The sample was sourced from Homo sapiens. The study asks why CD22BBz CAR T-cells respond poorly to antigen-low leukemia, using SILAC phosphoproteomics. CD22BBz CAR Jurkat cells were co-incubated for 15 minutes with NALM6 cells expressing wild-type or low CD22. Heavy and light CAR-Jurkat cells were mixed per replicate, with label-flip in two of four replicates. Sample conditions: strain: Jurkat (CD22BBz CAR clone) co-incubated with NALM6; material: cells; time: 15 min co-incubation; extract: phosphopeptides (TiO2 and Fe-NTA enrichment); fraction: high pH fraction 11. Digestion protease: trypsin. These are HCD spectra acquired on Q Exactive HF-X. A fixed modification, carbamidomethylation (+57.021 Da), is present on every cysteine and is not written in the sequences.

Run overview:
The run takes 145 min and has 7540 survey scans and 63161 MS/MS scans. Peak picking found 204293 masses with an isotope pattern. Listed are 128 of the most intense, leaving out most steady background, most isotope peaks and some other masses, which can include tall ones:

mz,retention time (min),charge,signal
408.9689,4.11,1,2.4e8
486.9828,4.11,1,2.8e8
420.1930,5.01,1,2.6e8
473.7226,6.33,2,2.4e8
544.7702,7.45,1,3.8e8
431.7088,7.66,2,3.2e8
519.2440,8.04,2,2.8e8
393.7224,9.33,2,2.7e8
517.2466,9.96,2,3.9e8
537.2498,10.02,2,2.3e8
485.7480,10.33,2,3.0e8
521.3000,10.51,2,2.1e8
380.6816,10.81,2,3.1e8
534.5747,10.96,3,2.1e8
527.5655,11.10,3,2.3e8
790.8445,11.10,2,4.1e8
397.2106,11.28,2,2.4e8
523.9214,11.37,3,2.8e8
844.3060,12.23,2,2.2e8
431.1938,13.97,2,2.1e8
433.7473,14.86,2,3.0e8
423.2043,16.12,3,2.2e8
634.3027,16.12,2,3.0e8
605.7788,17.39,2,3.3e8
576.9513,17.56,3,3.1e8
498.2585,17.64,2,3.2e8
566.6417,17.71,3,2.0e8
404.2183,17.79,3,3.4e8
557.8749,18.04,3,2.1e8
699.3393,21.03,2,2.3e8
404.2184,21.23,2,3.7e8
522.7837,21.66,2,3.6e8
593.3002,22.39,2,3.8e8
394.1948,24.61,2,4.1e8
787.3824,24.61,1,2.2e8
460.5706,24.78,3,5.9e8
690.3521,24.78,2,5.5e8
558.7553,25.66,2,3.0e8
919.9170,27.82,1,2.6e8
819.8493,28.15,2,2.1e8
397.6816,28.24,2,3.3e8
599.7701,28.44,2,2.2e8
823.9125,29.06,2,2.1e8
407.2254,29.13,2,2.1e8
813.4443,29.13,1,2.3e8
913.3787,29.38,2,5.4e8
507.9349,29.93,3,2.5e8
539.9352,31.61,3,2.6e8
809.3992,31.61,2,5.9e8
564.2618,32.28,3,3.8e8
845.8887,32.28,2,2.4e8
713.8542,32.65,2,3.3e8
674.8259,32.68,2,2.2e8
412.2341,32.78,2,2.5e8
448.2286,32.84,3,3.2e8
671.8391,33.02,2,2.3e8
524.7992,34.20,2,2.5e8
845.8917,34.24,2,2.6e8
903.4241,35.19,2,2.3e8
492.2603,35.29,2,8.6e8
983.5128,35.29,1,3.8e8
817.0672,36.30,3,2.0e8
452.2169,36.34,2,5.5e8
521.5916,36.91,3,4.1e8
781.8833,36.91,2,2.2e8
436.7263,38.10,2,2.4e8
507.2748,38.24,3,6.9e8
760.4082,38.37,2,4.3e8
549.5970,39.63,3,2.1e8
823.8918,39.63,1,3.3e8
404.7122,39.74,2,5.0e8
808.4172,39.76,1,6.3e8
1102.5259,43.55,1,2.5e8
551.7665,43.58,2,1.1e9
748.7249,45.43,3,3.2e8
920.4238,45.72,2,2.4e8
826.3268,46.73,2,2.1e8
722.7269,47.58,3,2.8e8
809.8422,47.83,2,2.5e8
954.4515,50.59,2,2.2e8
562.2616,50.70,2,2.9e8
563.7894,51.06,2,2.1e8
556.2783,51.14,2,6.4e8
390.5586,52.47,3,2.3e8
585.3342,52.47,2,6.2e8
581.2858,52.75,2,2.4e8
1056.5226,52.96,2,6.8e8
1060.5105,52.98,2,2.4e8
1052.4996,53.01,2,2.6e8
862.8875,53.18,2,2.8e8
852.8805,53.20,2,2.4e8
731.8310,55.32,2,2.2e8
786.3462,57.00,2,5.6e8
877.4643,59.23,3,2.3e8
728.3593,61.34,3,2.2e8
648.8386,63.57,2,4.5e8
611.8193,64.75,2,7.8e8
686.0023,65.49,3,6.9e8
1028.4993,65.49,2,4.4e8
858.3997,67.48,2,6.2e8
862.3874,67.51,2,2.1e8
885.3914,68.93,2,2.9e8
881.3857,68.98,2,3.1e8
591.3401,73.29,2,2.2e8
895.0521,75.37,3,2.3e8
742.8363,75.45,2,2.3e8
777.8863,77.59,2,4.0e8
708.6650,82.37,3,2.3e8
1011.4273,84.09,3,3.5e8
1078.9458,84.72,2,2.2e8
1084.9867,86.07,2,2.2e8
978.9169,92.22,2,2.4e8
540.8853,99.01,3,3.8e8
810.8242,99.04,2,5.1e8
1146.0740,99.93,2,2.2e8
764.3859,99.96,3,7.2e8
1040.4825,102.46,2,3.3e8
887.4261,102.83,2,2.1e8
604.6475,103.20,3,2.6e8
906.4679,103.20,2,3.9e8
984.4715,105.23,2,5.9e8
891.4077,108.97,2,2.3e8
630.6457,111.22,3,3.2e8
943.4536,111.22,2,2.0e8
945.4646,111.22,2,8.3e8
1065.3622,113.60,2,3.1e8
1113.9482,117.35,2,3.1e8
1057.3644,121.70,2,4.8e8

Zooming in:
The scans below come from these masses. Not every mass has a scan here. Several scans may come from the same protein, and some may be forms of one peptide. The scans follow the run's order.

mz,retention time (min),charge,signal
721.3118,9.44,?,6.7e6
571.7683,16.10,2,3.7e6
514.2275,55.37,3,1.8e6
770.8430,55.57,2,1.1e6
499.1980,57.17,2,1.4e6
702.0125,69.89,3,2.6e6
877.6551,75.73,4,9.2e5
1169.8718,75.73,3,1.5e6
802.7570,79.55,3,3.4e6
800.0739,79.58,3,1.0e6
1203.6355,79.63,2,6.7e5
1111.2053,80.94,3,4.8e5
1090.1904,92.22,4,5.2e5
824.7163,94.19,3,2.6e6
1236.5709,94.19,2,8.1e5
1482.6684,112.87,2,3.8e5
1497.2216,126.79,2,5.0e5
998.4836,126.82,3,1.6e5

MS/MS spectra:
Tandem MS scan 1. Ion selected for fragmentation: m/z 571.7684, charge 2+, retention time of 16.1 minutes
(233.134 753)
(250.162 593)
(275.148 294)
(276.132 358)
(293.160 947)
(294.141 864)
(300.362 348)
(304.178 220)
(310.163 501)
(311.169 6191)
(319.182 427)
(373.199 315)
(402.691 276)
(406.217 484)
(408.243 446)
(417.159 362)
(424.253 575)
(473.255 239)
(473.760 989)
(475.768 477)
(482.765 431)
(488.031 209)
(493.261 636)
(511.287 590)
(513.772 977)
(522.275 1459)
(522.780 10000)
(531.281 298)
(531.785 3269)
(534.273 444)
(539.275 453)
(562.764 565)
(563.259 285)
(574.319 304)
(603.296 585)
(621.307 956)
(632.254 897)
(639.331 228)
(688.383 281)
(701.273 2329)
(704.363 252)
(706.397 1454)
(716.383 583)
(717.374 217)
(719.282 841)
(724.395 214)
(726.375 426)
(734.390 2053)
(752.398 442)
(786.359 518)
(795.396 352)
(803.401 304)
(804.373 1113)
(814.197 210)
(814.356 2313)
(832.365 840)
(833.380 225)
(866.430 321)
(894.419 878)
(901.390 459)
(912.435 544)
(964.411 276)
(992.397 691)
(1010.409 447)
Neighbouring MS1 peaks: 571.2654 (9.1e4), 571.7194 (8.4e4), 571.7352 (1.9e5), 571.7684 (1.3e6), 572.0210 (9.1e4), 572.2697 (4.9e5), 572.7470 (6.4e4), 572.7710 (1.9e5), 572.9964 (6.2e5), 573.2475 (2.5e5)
Explained peaks: y2 (311.17) | y3 (424.25) | y4 (511.29) | y6 (726.38) | b2 (250.16) | b3 (417.16) | b5 (632.25) | b6 (719.28) | b7 (832.37) | b8 (992.40) | y2-H2O (293.16) | y2-NH3 (294.14) | y7-H3PO4 (795.40) | b2-NH3 (233.13) | b3-H3PO4 (319.18) | b4-H3PO4 (406.22) | b5-H3PO4 (534.27) | b6-H3PO4 (621.31) | b6-H2O (701.27) | b7-H3PO4 (734.39) | b7-H2O (814.36) | b8-H3PO4 (894.42) | a7 (804.37) | parent-H3PO4++ (522.78) | parent-H2O++ (562.76) | parent-NH3++ (563.26)
Proposed sequence: SR(+6)S(ph)SQSICK(+4) - confident, 98%

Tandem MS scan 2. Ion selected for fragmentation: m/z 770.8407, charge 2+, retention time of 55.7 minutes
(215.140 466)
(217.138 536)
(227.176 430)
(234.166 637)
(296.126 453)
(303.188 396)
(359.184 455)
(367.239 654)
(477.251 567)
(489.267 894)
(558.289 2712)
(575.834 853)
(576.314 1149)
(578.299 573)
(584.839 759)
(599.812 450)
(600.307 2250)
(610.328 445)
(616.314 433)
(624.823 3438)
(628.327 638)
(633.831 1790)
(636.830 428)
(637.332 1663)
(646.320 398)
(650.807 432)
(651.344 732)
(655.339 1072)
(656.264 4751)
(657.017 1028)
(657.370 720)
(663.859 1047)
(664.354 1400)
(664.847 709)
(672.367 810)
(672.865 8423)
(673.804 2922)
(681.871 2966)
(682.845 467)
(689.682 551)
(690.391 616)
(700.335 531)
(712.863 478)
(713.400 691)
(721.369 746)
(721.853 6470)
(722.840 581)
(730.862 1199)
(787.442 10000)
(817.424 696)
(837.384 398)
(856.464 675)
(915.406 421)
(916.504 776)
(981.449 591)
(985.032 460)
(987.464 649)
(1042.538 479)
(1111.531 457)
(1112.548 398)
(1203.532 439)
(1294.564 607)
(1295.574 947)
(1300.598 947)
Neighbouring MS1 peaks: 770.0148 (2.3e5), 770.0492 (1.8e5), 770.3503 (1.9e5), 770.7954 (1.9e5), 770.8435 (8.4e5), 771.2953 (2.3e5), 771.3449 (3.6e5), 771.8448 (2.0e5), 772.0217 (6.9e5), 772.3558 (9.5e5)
Explained peaks: y3 (367.24) | y6 (690.39) | y7 (787.44) | b2 (234.17) | y5-NH3 (576.31) | y6-H2O (672.37) | y8-H3PO4 (856.46) | y9-H3PO4 (1042.54) | b2-NH3 (217.14) | b3-H3PO4 (303.19) | b4-H3PO4 (489.27) | b5-H3PO4 (656.26) | parent-H3PO4++ (721.85)
Proposed sequence: AR(+6)S(ph)WS(ph)PPPEVSR(+6) - confident, 99%

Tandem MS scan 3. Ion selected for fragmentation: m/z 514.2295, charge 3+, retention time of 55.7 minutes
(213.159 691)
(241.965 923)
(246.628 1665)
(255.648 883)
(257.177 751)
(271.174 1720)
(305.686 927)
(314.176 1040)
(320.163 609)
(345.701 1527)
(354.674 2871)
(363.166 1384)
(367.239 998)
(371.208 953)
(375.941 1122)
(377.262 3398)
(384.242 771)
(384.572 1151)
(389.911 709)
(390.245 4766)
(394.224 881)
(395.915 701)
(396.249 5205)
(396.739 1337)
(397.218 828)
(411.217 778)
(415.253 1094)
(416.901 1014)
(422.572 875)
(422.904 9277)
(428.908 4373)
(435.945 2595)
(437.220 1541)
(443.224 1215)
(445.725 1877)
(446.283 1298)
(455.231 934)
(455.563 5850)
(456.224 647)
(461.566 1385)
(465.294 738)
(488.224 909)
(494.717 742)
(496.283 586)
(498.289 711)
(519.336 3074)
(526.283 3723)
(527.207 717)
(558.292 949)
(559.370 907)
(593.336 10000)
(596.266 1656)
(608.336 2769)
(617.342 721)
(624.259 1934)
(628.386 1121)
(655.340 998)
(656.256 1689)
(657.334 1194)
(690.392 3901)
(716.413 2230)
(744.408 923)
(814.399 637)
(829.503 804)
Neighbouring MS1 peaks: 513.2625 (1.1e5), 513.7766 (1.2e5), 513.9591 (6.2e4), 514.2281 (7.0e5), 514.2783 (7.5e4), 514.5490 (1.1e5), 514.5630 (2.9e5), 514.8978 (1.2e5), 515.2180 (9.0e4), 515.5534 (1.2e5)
Explained peaks: y3 (367.24) | y4 (496.28) | y5 (593.34) | y6 (690.39) | y6++ (345.70) | y7++ (394.22)
Proposed sequence: AR(+6)S(ph)WS(ph)PPPEVSR(+6) - tentative, 60%

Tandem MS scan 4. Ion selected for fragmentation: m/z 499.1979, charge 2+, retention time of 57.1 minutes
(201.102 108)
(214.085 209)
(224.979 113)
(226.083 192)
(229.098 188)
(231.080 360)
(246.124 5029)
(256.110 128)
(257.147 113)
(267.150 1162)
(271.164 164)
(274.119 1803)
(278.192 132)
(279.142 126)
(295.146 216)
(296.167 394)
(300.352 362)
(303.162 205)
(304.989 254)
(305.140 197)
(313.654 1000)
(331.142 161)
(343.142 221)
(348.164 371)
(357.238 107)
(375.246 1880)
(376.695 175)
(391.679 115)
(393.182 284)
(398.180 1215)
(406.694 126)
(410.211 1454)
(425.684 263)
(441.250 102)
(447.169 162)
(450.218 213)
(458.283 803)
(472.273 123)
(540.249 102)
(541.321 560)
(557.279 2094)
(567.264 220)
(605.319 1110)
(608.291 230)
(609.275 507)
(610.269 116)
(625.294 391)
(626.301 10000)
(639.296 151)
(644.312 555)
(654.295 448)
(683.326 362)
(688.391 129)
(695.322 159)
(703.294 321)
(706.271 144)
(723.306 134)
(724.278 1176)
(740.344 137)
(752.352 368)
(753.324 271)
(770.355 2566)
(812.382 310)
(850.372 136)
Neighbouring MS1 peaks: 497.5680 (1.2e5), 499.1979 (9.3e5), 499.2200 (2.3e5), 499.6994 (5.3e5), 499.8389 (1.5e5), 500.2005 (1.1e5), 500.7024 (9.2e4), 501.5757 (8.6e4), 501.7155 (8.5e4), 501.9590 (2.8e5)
Explained peaks: y2 (296.17) | y3 (410.21) | y4 (557.28) | y4++ (279.14) | y5 (724.28) | b2 (274.12) | y3-NH3 (393.18) | y4-NH3 (540.25) | y5-H3PO4 (626.30) | y5-H2O (706.27) | y5-H3PO4++ (313.65) | y6-H3PO4 (812.38) | y6-H3PO4++ (406.69) | y6-NH3++ (447.17) | b2-H2O (256.11) | b3-H3PO4 (343.14) | a2 (246.12)
Proposed sequence: SWS(ph)FNDR(+6) - confident, 99%

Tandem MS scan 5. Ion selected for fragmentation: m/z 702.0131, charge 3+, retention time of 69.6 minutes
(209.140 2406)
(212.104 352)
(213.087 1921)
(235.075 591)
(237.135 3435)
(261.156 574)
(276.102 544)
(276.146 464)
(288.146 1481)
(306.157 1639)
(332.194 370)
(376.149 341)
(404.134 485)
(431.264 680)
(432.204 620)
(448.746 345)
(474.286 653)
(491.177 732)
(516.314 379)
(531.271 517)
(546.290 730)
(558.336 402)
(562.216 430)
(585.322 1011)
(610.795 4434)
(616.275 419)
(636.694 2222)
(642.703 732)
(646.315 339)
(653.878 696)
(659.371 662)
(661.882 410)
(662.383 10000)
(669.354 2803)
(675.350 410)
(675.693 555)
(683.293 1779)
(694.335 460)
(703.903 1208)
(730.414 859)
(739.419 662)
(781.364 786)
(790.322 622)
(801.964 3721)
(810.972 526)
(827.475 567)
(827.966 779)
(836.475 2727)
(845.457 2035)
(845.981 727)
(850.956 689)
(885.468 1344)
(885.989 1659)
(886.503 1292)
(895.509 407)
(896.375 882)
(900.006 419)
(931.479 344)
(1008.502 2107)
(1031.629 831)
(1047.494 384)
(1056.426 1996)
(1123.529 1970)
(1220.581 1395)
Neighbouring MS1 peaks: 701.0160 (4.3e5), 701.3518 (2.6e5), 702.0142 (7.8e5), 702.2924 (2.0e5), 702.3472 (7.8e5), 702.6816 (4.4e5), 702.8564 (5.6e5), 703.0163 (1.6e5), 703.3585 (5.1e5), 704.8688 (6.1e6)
Explained peaks: y6 (739.42) | y11++ (662.38) | y14++ (850.96) | b2 (237.14) | b3 (404.13) | y12-H3PO4++ (703.90) | y14-H3PO4++ (801.96) | y15-H3PO4++ (885.47) | b3-H3PO4 (306.16) | b6-H3PO4 (683.29) | a2 (209.14) | parent-H3PO4+++ (669.35)
Proposed sequence: HVS(ph)PVT(ph)PPR(+6)EVPIYANR(+6) - fairly confident, 90%

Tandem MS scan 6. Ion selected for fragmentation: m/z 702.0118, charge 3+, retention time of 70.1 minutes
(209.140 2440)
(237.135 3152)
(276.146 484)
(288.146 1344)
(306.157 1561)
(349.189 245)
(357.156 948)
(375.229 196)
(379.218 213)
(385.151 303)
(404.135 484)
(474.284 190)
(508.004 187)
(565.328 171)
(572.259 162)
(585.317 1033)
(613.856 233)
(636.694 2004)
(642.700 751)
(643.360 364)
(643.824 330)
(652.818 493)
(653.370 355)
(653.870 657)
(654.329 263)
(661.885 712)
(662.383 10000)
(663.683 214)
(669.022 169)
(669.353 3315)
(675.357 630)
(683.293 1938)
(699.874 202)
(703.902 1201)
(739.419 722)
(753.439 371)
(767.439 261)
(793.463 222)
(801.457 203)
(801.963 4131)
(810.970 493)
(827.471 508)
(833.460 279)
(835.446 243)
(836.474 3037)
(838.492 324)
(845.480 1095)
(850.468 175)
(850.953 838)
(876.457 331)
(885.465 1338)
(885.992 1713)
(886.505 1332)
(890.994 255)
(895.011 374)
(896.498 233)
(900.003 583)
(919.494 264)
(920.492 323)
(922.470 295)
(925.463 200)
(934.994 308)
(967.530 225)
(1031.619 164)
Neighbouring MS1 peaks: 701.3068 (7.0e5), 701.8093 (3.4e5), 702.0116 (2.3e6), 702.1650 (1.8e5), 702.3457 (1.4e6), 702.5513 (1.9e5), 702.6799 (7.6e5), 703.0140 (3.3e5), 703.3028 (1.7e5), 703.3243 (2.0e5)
Same precursor as scan 5 and at about the same time. Recurring here: that scan's b2, b3, y6, y11++ and y14++.
Explained peaks: y6 (739.42) | y7 (838.49) | y8 (967.53) | y9++ (565.33) | y10++ (613.86) | y11++ (662.38) | y14++ (850.95) | b2 (237.14) | b3 (404.14) | y3-NH3 (349.19) | y11-H2O++ (653.37) | y11-NH3++ (653.87) | y12-H3PO4++ (703.90) | y13-H3PO4++ (753.44) | y14-H3PO4++ (801.96) | y15-H3PO4++ (885.47) | y16-H3PO4++ (934.99) | b3-H3PO4 (306.16) | a2 (209.14) | parent-H3PO4+++ (669.35)
Proposed sequence: HVS(ph)PVT(ph)PPR(+6)EVPIYANR(+6) - confident, 99%

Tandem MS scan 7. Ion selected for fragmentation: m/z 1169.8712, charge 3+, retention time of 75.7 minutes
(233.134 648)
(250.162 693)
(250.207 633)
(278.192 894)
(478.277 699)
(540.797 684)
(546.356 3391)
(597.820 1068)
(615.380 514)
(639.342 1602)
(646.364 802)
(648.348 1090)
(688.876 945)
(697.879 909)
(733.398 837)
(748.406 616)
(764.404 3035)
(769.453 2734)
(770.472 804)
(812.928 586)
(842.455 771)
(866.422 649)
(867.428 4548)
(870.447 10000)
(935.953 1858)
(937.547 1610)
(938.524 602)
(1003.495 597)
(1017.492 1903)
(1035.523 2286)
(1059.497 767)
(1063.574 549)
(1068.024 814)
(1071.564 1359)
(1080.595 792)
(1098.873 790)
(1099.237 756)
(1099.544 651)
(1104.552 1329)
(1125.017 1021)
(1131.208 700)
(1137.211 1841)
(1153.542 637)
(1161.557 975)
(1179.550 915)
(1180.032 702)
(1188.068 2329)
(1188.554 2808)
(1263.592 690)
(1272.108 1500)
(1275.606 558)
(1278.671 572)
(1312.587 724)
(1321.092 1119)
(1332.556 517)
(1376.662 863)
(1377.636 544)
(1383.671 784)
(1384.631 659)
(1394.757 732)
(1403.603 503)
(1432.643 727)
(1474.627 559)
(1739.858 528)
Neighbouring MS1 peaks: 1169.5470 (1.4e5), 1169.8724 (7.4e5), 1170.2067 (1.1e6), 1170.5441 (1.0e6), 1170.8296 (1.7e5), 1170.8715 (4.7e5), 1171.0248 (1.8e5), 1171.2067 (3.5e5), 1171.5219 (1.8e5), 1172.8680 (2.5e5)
Explained peaks: y2 (250.21) | y5 (546.36) | y8 (867.43) | y10 (1035.52) | y14 (1474.63) | b2 (250.16) | b6 (646.36) | b7 (733.40) | b8 (870.45) | b10 (1080.60) | b10++ (540.80) | b11++ (597.82) | b12++ (648.35) | b13 (1394.76) | b13++ (697.88) | b14++ (748.41) | b15++ (812.93) | b16 (1739.86) | b17++ (935.95) | b18++ (1017.49) | b19++ (1068.02) | b20++ (1125.02) | b21++ (1153.54) | b24++ (1321.09) | y6-H3PO4 (615.38) | y8-H3PO4 (769.45) | y10-H3PO4 (937.55) | y11-H3PO4 (1104.55) | y12-H3PO4 (1161.56) | y13-H3PO4 (1275.61) | y14-H3PO4 (1376.66) | b2-NH3 (233.13) | b10-NH3 (1063.57) | b12-NH3 (1278.67) | b12-H2O++ (639.34) | b13-H2O++ (688.88) | b19-NH3++ (1059.50) | b22-H3PO4++ (1188.07) | b24-H3PO4++ (1272.11) | b24-NH3++ (1312.59) | b27-H3PO4++ (1432.64) | a8 (842.46) | parent-H3PO4+++ (1137.21)
Proposed sequence: SR(+6)PEAVSHPLNTVTEDMYTNGS(ph)PAPGS(ph)PAQVK(+4) - confident, 99%

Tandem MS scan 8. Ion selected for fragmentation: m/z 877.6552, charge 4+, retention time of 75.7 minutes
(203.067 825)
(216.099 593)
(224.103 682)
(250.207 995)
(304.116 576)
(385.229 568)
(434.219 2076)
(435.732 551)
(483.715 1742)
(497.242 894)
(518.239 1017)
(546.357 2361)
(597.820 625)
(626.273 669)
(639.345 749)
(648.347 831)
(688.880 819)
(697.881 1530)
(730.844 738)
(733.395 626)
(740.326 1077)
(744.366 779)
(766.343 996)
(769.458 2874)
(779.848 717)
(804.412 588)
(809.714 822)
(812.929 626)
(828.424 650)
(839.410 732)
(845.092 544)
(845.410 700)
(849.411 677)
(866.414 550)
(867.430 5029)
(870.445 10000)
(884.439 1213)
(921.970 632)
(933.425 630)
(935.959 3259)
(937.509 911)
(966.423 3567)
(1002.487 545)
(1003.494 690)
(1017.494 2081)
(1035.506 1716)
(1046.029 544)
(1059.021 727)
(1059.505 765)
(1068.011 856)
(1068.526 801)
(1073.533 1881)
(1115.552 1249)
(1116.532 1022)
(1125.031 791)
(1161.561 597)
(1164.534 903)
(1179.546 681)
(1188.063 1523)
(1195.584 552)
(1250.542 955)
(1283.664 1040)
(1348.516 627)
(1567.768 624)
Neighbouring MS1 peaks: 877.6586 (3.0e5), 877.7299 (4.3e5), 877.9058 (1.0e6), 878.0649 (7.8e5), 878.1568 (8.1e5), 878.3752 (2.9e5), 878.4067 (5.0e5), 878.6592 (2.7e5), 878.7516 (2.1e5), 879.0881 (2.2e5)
The same neutral mass as scan 7, at another charge and at about the same time. The peaks in common include scan 7's b15++, b17++, b18++, b19++, b20++, y2, y5 and y8.
Explained peaks: y2 (250.21) | y5 (546.36) | y8 (867.43) | y8++ (434.22) | b7 (733.40) | b8 (870.45) | b8++ (435.73) | b11++ (597.82) | b12++ (648.35) | b13++ (697.88) | b15++ (812.93) | b17++ (935.96) | b18++ (1017.49) | b19++ (1068.01) | b20++ (1125.03) | y8-H3PO4 (769.46) | y8-H2O (849.41) | y8-H3PO4++ (385.23) | y12-H3PO4 (1161.56) | b12-H2O++ (639.35) | b13-H2O++ (688.88) | b15-NH3++ (804.41) | b19-H2O++ (1059.02) | b19-NH3++ (1059.51) | b20-NH3++ (1116.53) | b22-H3PO4++ (1188.06) | int. NT (216.10)
Proposed sequence: SR(+6)PEAVSHPLNTVTEDMYTNGS(ph)PAPGS(ph)PAQVK(+4) - fairly confident, 90%

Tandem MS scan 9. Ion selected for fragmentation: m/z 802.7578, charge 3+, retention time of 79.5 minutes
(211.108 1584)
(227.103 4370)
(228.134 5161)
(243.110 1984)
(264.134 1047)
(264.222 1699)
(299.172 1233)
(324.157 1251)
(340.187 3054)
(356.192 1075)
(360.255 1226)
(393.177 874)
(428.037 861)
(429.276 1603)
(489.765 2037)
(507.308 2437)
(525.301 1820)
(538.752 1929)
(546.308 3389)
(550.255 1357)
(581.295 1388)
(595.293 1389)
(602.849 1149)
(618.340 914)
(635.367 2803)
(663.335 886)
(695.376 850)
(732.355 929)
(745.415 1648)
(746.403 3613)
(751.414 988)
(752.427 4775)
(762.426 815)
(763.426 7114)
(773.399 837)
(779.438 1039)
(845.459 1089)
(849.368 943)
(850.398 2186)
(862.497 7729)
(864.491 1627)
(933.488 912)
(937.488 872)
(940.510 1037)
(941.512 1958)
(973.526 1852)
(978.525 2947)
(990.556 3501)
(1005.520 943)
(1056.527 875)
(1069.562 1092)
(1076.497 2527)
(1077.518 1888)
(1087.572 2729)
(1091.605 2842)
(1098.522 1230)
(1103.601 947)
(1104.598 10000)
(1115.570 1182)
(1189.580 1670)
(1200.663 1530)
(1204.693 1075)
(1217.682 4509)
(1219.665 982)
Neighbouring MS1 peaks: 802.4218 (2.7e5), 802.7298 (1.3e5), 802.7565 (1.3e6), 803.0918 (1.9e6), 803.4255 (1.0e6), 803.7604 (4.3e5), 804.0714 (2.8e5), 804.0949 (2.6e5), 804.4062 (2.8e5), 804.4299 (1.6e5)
Explained peaks: y2 (264.22) | y4 (507.31) | y5 (635.37) | y6 (763.43) | y7 (862.50) | y8 (990.56) | y9 (1104.60) | y10 (1217.68) | y16++ (940.51) | b2 (228.13) | b3 (360.26) | b7 (850.40) | b9 (1076.50) | b9++ (538.75) | b10 (1189.58) | b10++ (595.29) | y5-NH3 (618.34) | y6-H2O (745.42) | y6-NH3 (746.40) | y7-NH3 (845.46) | y8-NH3 (973.53) | y9-NH3 (1087.57) | y10-NH3 (1200.66) | b2-NH3 (211.11) | b4-H3PO4 (429.28) | b7-H3PO4 (752.43) | b9-H3PO4 (978.53) | b9-H3PO4++ (489.77) | b10-H3PO4 (1091.61) | b10-H3PO4++ (546.31) | b11-H3PO4 (1204.69) | b11-H3PO4++ (602.85) | int. PE (227.10) | int. NQ (243.11) | int. PPE (324.16) | int. PEI (340.19) | int. INQ (356.19) | int. PPEPE (550.26) | int. PPEPEI (663.34) | int. PEIINQ (695.38)
Proposed sequence: VQK(+4)S(ph)PPEPEIINQVQQNELK(+4) - confident, 99%

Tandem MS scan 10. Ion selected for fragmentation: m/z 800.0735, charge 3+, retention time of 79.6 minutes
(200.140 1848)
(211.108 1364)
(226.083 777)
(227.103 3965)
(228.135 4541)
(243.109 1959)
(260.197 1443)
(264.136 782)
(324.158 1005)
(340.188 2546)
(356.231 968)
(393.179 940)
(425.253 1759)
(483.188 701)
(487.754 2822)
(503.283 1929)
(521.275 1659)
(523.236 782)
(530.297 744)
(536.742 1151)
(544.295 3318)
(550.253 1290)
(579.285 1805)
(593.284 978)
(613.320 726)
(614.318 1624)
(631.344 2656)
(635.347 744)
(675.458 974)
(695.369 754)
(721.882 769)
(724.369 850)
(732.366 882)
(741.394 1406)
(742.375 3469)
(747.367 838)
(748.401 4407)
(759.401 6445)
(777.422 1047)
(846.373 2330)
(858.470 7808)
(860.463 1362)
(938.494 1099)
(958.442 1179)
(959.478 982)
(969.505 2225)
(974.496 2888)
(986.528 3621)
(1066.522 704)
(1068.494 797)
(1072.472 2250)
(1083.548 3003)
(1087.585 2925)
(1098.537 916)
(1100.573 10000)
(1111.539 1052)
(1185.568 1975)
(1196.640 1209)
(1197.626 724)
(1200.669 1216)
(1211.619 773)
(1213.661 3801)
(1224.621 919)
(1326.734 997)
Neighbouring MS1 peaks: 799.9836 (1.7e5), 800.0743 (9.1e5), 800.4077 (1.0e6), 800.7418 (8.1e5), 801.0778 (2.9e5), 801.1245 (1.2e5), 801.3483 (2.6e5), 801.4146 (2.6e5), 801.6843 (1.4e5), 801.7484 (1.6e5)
Explained peaks: y2 (260.20) | y4 (503.28) | y5 (631.34) | y6 (759.40) | y7 (858.47) | y8 (986.53) | y9 (1100.57) | y10 (1213.66) | y11 (1326.73) | y16++ (938.49) | y18+++ (724.37) | b2 (228.14) | b3 (356.23) | b4 (523.24) | b7 (846.37) | b9 (1072.47) | b9++ (536.74) | b10 (1185.57) | b10++ (593.28) | y5-NH3 (614.32) | y6-H2O (741.39) | y6-NH3 (742.38) | y8-NH3 (969.51) | y9-NH3 (1083.55) | y10-NH3 (1196.64) | b2-NH3 (211.11) | b4-H3PO4 (425.25) | b7-H3PO4 (748.40) | b9-H3PO4 (974.50) | b9-H3PO4++ (487.75) | b10-H3PO4 (1087.59) | b10-H3PO4++ (544.30) | b11-H3PO4 (1200.67) | b13-H3PO4++ (721.88) | a2 (200.14) | int. PE (227.10) | int. NQ (243.11) | int. PPE (324.16) | int. PEI (340.19) | int. PPEPE (550.25) | int. PEIINQ (695.37)
Proposed sequence: VQKS(ph)PPEPEIINQVQQNELK - confident, 99%

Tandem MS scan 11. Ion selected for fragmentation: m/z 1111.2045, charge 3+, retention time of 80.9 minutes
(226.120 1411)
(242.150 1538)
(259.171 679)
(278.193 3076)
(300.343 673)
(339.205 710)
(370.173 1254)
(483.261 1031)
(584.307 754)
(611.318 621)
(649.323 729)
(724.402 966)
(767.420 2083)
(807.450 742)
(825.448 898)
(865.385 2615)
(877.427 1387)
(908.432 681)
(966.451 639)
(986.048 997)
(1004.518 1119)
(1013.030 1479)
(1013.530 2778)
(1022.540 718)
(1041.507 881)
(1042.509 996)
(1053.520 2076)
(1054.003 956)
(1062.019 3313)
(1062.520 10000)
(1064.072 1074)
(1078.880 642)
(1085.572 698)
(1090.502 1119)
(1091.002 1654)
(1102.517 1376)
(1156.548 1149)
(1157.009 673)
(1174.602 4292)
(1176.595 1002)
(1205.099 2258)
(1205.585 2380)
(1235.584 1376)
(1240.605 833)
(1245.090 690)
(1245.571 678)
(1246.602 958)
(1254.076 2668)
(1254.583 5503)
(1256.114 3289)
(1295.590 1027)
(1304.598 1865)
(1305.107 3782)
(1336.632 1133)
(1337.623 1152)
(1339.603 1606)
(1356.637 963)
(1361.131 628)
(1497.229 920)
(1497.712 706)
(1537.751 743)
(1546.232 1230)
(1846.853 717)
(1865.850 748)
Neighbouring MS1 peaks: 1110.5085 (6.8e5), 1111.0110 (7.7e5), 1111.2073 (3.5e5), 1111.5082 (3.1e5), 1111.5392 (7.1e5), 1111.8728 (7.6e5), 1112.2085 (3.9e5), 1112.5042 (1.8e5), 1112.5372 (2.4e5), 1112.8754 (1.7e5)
Explained peaks: y6 (649.32) | y8 (877.43) | y11 (1174.60) | y19++ (1090.50) | y22++ (1254.08) | y23++ (1304.60) | y24++ (1361.13) | b2 (242.15) | b5 (483.26) | b6 (611.32) | b7 (724.40) | b8 (825.45) | y12-H2O (1337.62) | y19-H3PO4++ (1041.51) | y21-H3PO4++ (1156.55) | y22-H3PO4++ (1205.10) | y22-H2O++ (1245.09) | y22-NH3++ (1245.57) | y23-H2O++ (1295.59) | b8-H2O (807.45) | int. PQI (339.21) | int. QSGP (370.17) | y19++ M+1 (1091.00) | y22++ M+1 (1254.58) | y23++ M+1 (1305.11)
Proposed sequence: IQSGPQITPVMPENAERQT(ph)PTVVESAETNK - fairly confident, 90%

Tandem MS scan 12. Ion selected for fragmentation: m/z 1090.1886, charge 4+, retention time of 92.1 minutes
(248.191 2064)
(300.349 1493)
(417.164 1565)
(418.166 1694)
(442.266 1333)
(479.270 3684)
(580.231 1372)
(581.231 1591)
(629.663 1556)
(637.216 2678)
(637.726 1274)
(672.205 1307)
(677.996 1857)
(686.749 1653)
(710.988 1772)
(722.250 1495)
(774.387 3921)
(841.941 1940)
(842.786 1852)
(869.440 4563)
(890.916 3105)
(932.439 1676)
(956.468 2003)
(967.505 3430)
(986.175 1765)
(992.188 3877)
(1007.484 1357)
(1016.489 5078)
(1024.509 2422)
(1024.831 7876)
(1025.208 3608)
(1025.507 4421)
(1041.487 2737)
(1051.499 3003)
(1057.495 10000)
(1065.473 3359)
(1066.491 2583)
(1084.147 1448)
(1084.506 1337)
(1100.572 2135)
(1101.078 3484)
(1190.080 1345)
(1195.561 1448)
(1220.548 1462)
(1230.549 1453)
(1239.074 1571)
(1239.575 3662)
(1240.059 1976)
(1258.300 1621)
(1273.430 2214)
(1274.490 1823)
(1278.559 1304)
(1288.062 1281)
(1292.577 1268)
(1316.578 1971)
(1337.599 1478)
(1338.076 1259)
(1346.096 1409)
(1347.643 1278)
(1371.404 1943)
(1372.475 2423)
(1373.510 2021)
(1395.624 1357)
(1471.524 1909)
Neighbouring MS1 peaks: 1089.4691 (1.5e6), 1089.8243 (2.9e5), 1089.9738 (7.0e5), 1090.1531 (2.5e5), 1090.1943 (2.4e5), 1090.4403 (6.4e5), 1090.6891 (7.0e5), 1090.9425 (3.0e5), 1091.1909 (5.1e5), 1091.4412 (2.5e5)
Explained peaks: y8 (869.44) | y9 (956.47) | y16++ (890.92) | y19++ (1065.47) | y23++ (1288.06) | y24++ (1337.60) | b10 (1258.30) | b10++ (629.66) | b11 (1371.40) | b14++ (842.79) | y16-H3PO4++ (841.94) | y17-H3PO4++ (932.44) | y19-H3PO4++ (1016.49) | y22-H3PO4++ (1195.56) | y23-H3PO4++ (1239.07) | y25-H3PO4++ (1346.10) | y26-H3PO4++ (1395.62) | b11-H3PO4 (1273.43) | b11-H3PO4++ (637.22) | b12-H3PO4 (1372.48) | b12-H3PO4++ (686.75) | y23-H3PO4++ M+1 (1239.58)
Proposed sequence: YDS(ph)DGDKS(ph)DDLVVDVSNEDPAT(ph)PRVS(ph)PAHSPPENGLDK - tentative, 45%; alternatively Y(ph)DS(ph)DGDKSDDLVVDVSNEDPAT(ph)PRVS(ph)PAHSPPENGLDK - doubtful, 20%; alternatively Y(ph)DSDGDKS(ph)DDLVVDVSNEDPAT(ph)PRVS(ph)PAHSPPENGLDK - doubtful, 10%; alternatively YDS(ph)DGDKS(ph)DDLVVDVSNEDPAT(ph)PRVSPAHS(ph)PPENGLDK - doubtful, 5%

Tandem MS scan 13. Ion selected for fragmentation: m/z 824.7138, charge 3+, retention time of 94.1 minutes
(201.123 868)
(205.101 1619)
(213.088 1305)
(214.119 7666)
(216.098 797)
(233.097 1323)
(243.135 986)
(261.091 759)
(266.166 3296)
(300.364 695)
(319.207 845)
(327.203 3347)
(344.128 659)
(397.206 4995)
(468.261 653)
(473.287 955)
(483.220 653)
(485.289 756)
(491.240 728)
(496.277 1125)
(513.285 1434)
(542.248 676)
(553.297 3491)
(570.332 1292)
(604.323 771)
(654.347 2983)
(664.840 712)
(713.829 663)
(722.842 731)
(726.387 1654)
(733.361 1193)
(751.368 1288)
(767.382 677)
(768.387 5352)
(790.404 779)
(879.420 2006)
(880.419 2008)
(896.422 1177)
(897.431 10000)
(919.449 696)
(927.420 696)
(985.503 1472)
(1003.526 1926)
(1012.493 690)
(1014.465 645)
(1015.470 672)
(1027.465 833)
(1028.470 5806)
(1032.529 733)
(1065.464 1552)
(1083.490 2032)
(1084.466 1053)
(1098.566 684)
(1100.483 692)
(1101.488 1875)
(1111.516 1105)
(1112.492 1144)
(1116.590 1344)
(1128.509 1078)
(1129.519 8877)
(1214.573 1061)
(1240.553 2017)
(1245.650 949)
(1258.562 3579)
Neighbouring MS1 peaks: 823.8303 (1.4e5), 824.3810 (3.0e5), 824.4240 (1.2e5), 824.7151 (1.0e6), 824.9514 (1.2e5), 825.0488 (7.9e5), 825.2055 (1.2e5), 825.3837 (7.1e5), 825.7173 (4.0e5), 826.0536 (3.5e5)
Explained peaks: y2 (266.17) | y3 (397.21) | y4 (496.28) | y5 (553.30) | y6 (654.35) | y7 (768.39) | y8 (897.43) | y9 (1028.47) | y10 (1129.52) | y11 (1258.56) | b2 (214.12) | b3 (327.20) | b4 (513.29) | b7 (927.42) | b8 (1014.47) | b9 (1101.49) | b10 (1214.57) | b12++ (722.84) | y7-NH3 (751.37) | y8-H2O (879.42) | y10-H2O (1111.52) | y10-NH3 (1112.49) | y11-H2O (1240.55) | b9-H3PO4 (1003.53) | b9-H2O (1083.49) | b9-NH3 (1084.47) | b9-H2O++ (542.25) | b10-H3PO4 (1116.59) | b11-H3PO4 (1245.65) | b12-H2O++ (713.83) | a4 (485.29) | int. SL (201.12) | int. TM-CO (205.10) | int. NT (216.10) | int. TM (233.10) | int. LE (243.14) | int. ME (261.09) | int. WK(+4) (319.21) | y8-H2O M+1 (880.42) | b8 M+1 (1015.47)
Proposed sequence: VNLWK(+4)S(ph)DSSLETMENTGVMDK(+4) - fairly confident, 90%; alternatively VNLWK(+4)SDS(ph)SLETMENTGVMDK(+4) - doubtful, 10%

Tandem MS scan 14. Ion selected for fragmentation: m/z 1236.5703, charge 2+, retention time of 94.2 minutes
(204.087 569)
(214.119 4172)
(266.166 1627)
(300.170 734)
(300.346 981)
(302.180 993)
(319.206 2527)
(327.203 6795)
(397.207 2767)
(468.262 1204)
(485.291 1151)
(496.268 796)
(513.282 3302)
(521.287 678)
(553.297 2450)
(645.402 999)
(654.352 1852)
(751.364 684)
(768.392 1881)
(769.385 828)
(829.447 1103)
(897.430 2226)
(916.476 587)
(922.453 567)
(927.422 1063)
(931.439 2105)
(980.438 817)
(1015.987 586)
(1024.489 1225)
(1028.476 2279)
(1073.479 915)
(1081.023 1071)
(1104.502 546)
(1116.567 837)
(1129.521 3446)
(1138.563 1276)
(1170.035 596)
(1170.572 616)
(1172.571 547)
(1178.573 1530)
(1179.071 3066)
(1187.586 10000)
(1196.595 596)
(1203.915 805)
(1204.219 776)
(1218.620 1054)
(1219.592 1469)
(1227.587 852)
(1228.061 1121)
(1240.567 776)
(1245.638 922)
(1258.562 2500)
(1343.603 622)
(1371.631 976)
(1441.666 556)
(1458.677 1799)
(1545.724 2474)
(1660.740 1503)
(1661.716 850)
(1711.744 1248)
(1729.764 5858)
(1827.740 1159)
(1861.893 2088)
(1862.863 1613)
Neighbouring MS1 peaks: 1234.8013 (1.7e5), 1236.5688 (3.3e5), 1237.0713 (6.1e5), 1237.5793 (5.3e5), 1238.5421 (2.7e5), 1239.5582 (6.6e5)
The same neutral mass as scan 13, in a different charge state and at about the same time. The peaks in common include that scan's y4, y5, y6, y7, y8, y9, y10 and y11.
Explained peaks: y2 (266.17) | y3 (397.21) | y4 (496.27) | y5 (553.30) | y6 (654.35) | y7 (768.39) | y8 (897.43) | y9 (1028.48) | y10 (1129.52) | y11 (1258.56) | y12 (1371.63) | y13 (1458.68) | y14 (1545.72) | y15 (1660.74) | y16 (1827.74) | y17++ (980.44) | y18++ (1073.48) | b2 (214.12) | b3 (327.20) | b4 (513.28) | b5 (645.40) | b7 (927.42) | b11 (1343.60) | y7-NH3 (751.36) | y11-H2O (1240.57) | y13-NH3 (1441.67) | y16-H3PO4 (1729.76) | y17-H3PO4 (1861.89) | y17-H3PO4++ (931.44) | y18-H3PO4++ (1024.49) | y19-H3PO4++ (1081.02) | b7-H3PO4 (829.45) | b8-H3PO4 (916.48) | b11-H3PO4 (1245.64) | a4 (485.29) | parent-H3PO4++ (1187.59) | parent-NH3++ (1228.06) | int. LW (300.17) | int. WK(+4) (319.21)
Proposed sequence: VNLWK(+4)S(ph)DSSLETMENTGVMDK(+4) - confident, 98%

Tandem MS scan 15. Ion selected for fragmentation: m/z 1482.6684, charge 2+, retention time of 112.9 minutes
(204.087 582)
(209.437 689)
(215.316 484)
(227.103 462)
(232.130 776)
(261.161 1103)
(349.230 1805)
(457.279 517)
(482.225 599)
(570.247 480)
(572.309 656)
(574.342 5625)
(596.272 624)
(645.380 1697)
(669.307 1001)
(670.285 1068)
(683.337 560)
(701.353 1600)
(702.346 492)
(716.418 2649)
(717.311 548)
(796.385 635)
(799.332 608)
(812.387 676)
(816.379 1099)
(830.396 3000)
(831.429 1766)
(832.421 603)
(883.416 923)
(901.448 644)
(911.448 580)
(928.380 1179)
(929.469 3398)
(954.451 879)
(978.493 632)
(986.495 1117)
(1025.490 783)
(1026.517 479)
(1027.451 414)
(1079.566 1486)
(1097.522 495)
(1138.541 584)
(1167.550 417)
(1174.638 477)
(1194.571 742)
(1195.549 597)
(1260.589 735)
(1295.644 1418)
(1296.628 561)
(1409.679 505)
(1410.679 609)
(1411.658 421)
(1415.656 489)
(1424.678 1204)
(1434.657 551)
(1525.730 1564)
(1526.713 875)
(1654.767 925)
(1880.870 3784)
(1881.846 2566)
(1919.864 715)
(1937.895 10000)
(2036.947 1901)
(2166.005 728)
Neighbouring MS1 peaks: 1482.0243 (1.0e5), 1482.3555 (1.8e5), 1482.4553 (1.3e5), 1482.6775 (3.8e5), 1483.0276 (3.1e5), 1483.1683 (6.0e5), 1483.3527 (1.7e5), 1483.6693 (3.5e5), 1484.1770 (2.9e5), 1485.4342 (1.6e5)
Explained peaks: y3 (349.23) | y5 (574.34) | y6 (645.38) | y7 (716.42) | y10 (1079.57) | y12 (1295.64) | y13 (1424.68) | y14 (1525.73) | y15 (1654.77) | y17 (1880.87) | y18 (1937.90) | y19 (2036.95) | y20 (2166.01) | b2 (261.16) | b5 (670.29) | b6 (799.33) | b7 (928.38) | b8 (1027.45) | y16-H2O++ (883.42) | y18-H2O (1919.86) | b4-H3PO4 (457.28) | b5-H3PO4 (572.31) | b6-H3PO4 (701.35) | b7-H3PO4 (830.40) | b8-H3PO4 (929.47) | b9-H3PO4 (986.50) | int. PE (227.10)
Proposed sequence: LFIT(ph)DEEVGPEETETDTFDAAPQPAR(+6) - confident, 99%

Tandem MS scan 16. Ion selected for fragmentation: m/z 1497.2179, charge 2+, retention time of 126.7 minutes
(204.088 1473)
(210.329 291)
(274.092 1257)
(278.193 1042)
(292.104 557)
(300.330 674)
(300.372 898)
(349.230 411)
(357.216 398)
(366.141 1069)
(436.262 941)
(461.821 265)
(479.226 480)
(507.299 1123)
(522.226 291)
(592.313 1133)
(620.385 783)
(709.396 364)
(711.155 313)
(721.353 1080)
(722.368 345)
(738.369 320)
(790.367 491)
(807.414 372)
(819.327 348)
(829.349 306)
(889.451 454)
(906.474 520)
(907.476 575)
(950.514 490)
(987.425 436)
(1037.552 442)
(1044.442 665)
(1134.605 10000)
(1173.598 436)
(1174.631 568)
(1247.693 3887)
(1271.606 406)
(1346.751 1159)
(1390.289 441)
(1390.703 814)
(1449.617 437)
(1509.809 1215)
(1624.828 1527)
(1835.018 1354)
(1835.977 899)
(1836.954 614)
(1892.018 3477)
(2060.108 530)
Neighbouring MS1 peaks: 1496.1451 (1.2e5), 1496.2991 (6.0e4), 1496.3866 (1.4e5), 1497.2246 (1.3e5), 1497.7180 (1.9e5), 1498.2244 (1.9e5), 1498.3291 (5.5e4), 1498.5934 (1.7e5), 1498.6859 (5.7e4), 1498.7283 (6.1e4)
Explained peaks: y2 (278.19) | y3 (349.23) | y4 (436.26) | y5 (507.30) | y6 (620.39) | y9 (950.51) | y10 (1037.55) | y11 (1134.61) | y12 (1247.69) | y13 (1346.75) | y14 (1509.81) | y18 (1892.02) | y20-H3PO4 (2060.11) | b7-NH3 (819.33) | b12-H3PO4 (1271.61)
Proposed sequence: QLANS(ph)LES(ph)VGPIDYVLPSCGIIASAPR(+6) - confident, 99%

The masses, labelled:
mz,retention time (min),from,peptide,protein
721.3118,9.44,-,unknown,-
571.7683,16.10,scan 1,SR(+6)S(ph)SQSICK(+4),KCNQ5
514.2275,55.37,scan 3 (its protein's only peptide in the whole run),AR(+6)S(ph)WS(ph)PPPEVSR(+6) (uncertain),"ACSS2, if the peptide is right (rests on one peptide)"
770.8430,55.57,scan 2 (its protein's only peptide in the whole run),AR(+6)S(ph)WS(ph)PPPEVSR(+6),ACSS2 (rests on one peptide)
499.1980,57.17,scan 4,SWS(ph)FNDR(+6),KCNQ5 (or a close relative)
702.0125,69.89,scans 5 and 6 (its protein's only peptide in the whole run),HVS(ph)PVT(ph)PPR(+6)EVPIYANR(+6),ADAM9 (rests on one peptide)
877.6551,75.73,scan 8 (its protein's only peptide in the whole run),SR(+6)PEAVSHPLNTVTEDMYTNGS(ph)PAPGS(ph)PAQVK(+4),MPP1 (rests on one peptide)
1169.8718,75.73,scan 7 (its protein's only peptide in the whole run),SR(+6)PEAVSHPLNTVTEDMYTNGS(ph)PAPGS(ph)PAQVK(+4),MPP1 (rests on one peptide)
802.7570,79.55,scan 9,VQK(+4)S(ph)PPEPEIINQVQQNELK(+4),INPP5F
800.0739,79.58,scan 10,VQKS(ph)PPEPEIINQVQQNELK,INPP5F
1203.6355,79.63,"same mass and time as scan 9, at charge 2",VQK(+4)S(ph)PPEPEIINQVQQNELK(+4),INPP5F
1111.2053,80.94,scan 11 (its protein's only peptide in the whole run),IQSGPQITPVMPENAERQT(ph)PTVVESAETNK,RESF1 (rests on one peptide)
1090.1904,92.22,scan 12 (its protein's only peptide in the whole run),YDS(ph)DGDKS(ph)DDLVVDVSNEDPAT(ph)PRVS(ph)PAHSPPENGLDK (only a guess),"TLE3, if the peptide is right (rests on one peptide)"
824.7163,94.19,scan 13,VNLWK(+4)S(ph)DSSLETMENTGVMDK(+4) (site uncertain),INPP5F
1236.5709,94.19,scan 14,VNLWK(+4)S(ph)DSSLETMENTGVMDK(+4),INPP5F
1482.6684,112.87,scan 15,LFIT(ph)DEEVGPEETETDTFDAAPQPAR(+6),KCNQ5
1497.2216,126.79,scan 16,QLANS(ph)LES(ph)VGPIDYVLPSCGIIASAPR(+6),INPP5F
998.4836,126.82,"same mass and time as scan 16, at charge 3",QLANS(ph)LES(ph)VGPIDYVLPSCGIIASAPR(+6),INPP5F

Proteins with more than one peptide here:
- Scans 1, 4 and 15: 3 peptides of Potassium voltage-gated channel subfamily KQT member 5 (KCNQ5, Q9NR82). These scans cover residues 464-470, 869-894 and 908-916 of its 932 residues. 1 of the peptides could also come from a close relative.
- Scans 9, 10, 13, 14 and 16: 3 peptides of Phosphatidylinositide phosphatase SAC2 (INPP5F, Q9Y2H2). These scans cover residues 822-842, 874-900 and 1100-1119 of its 1132 residues.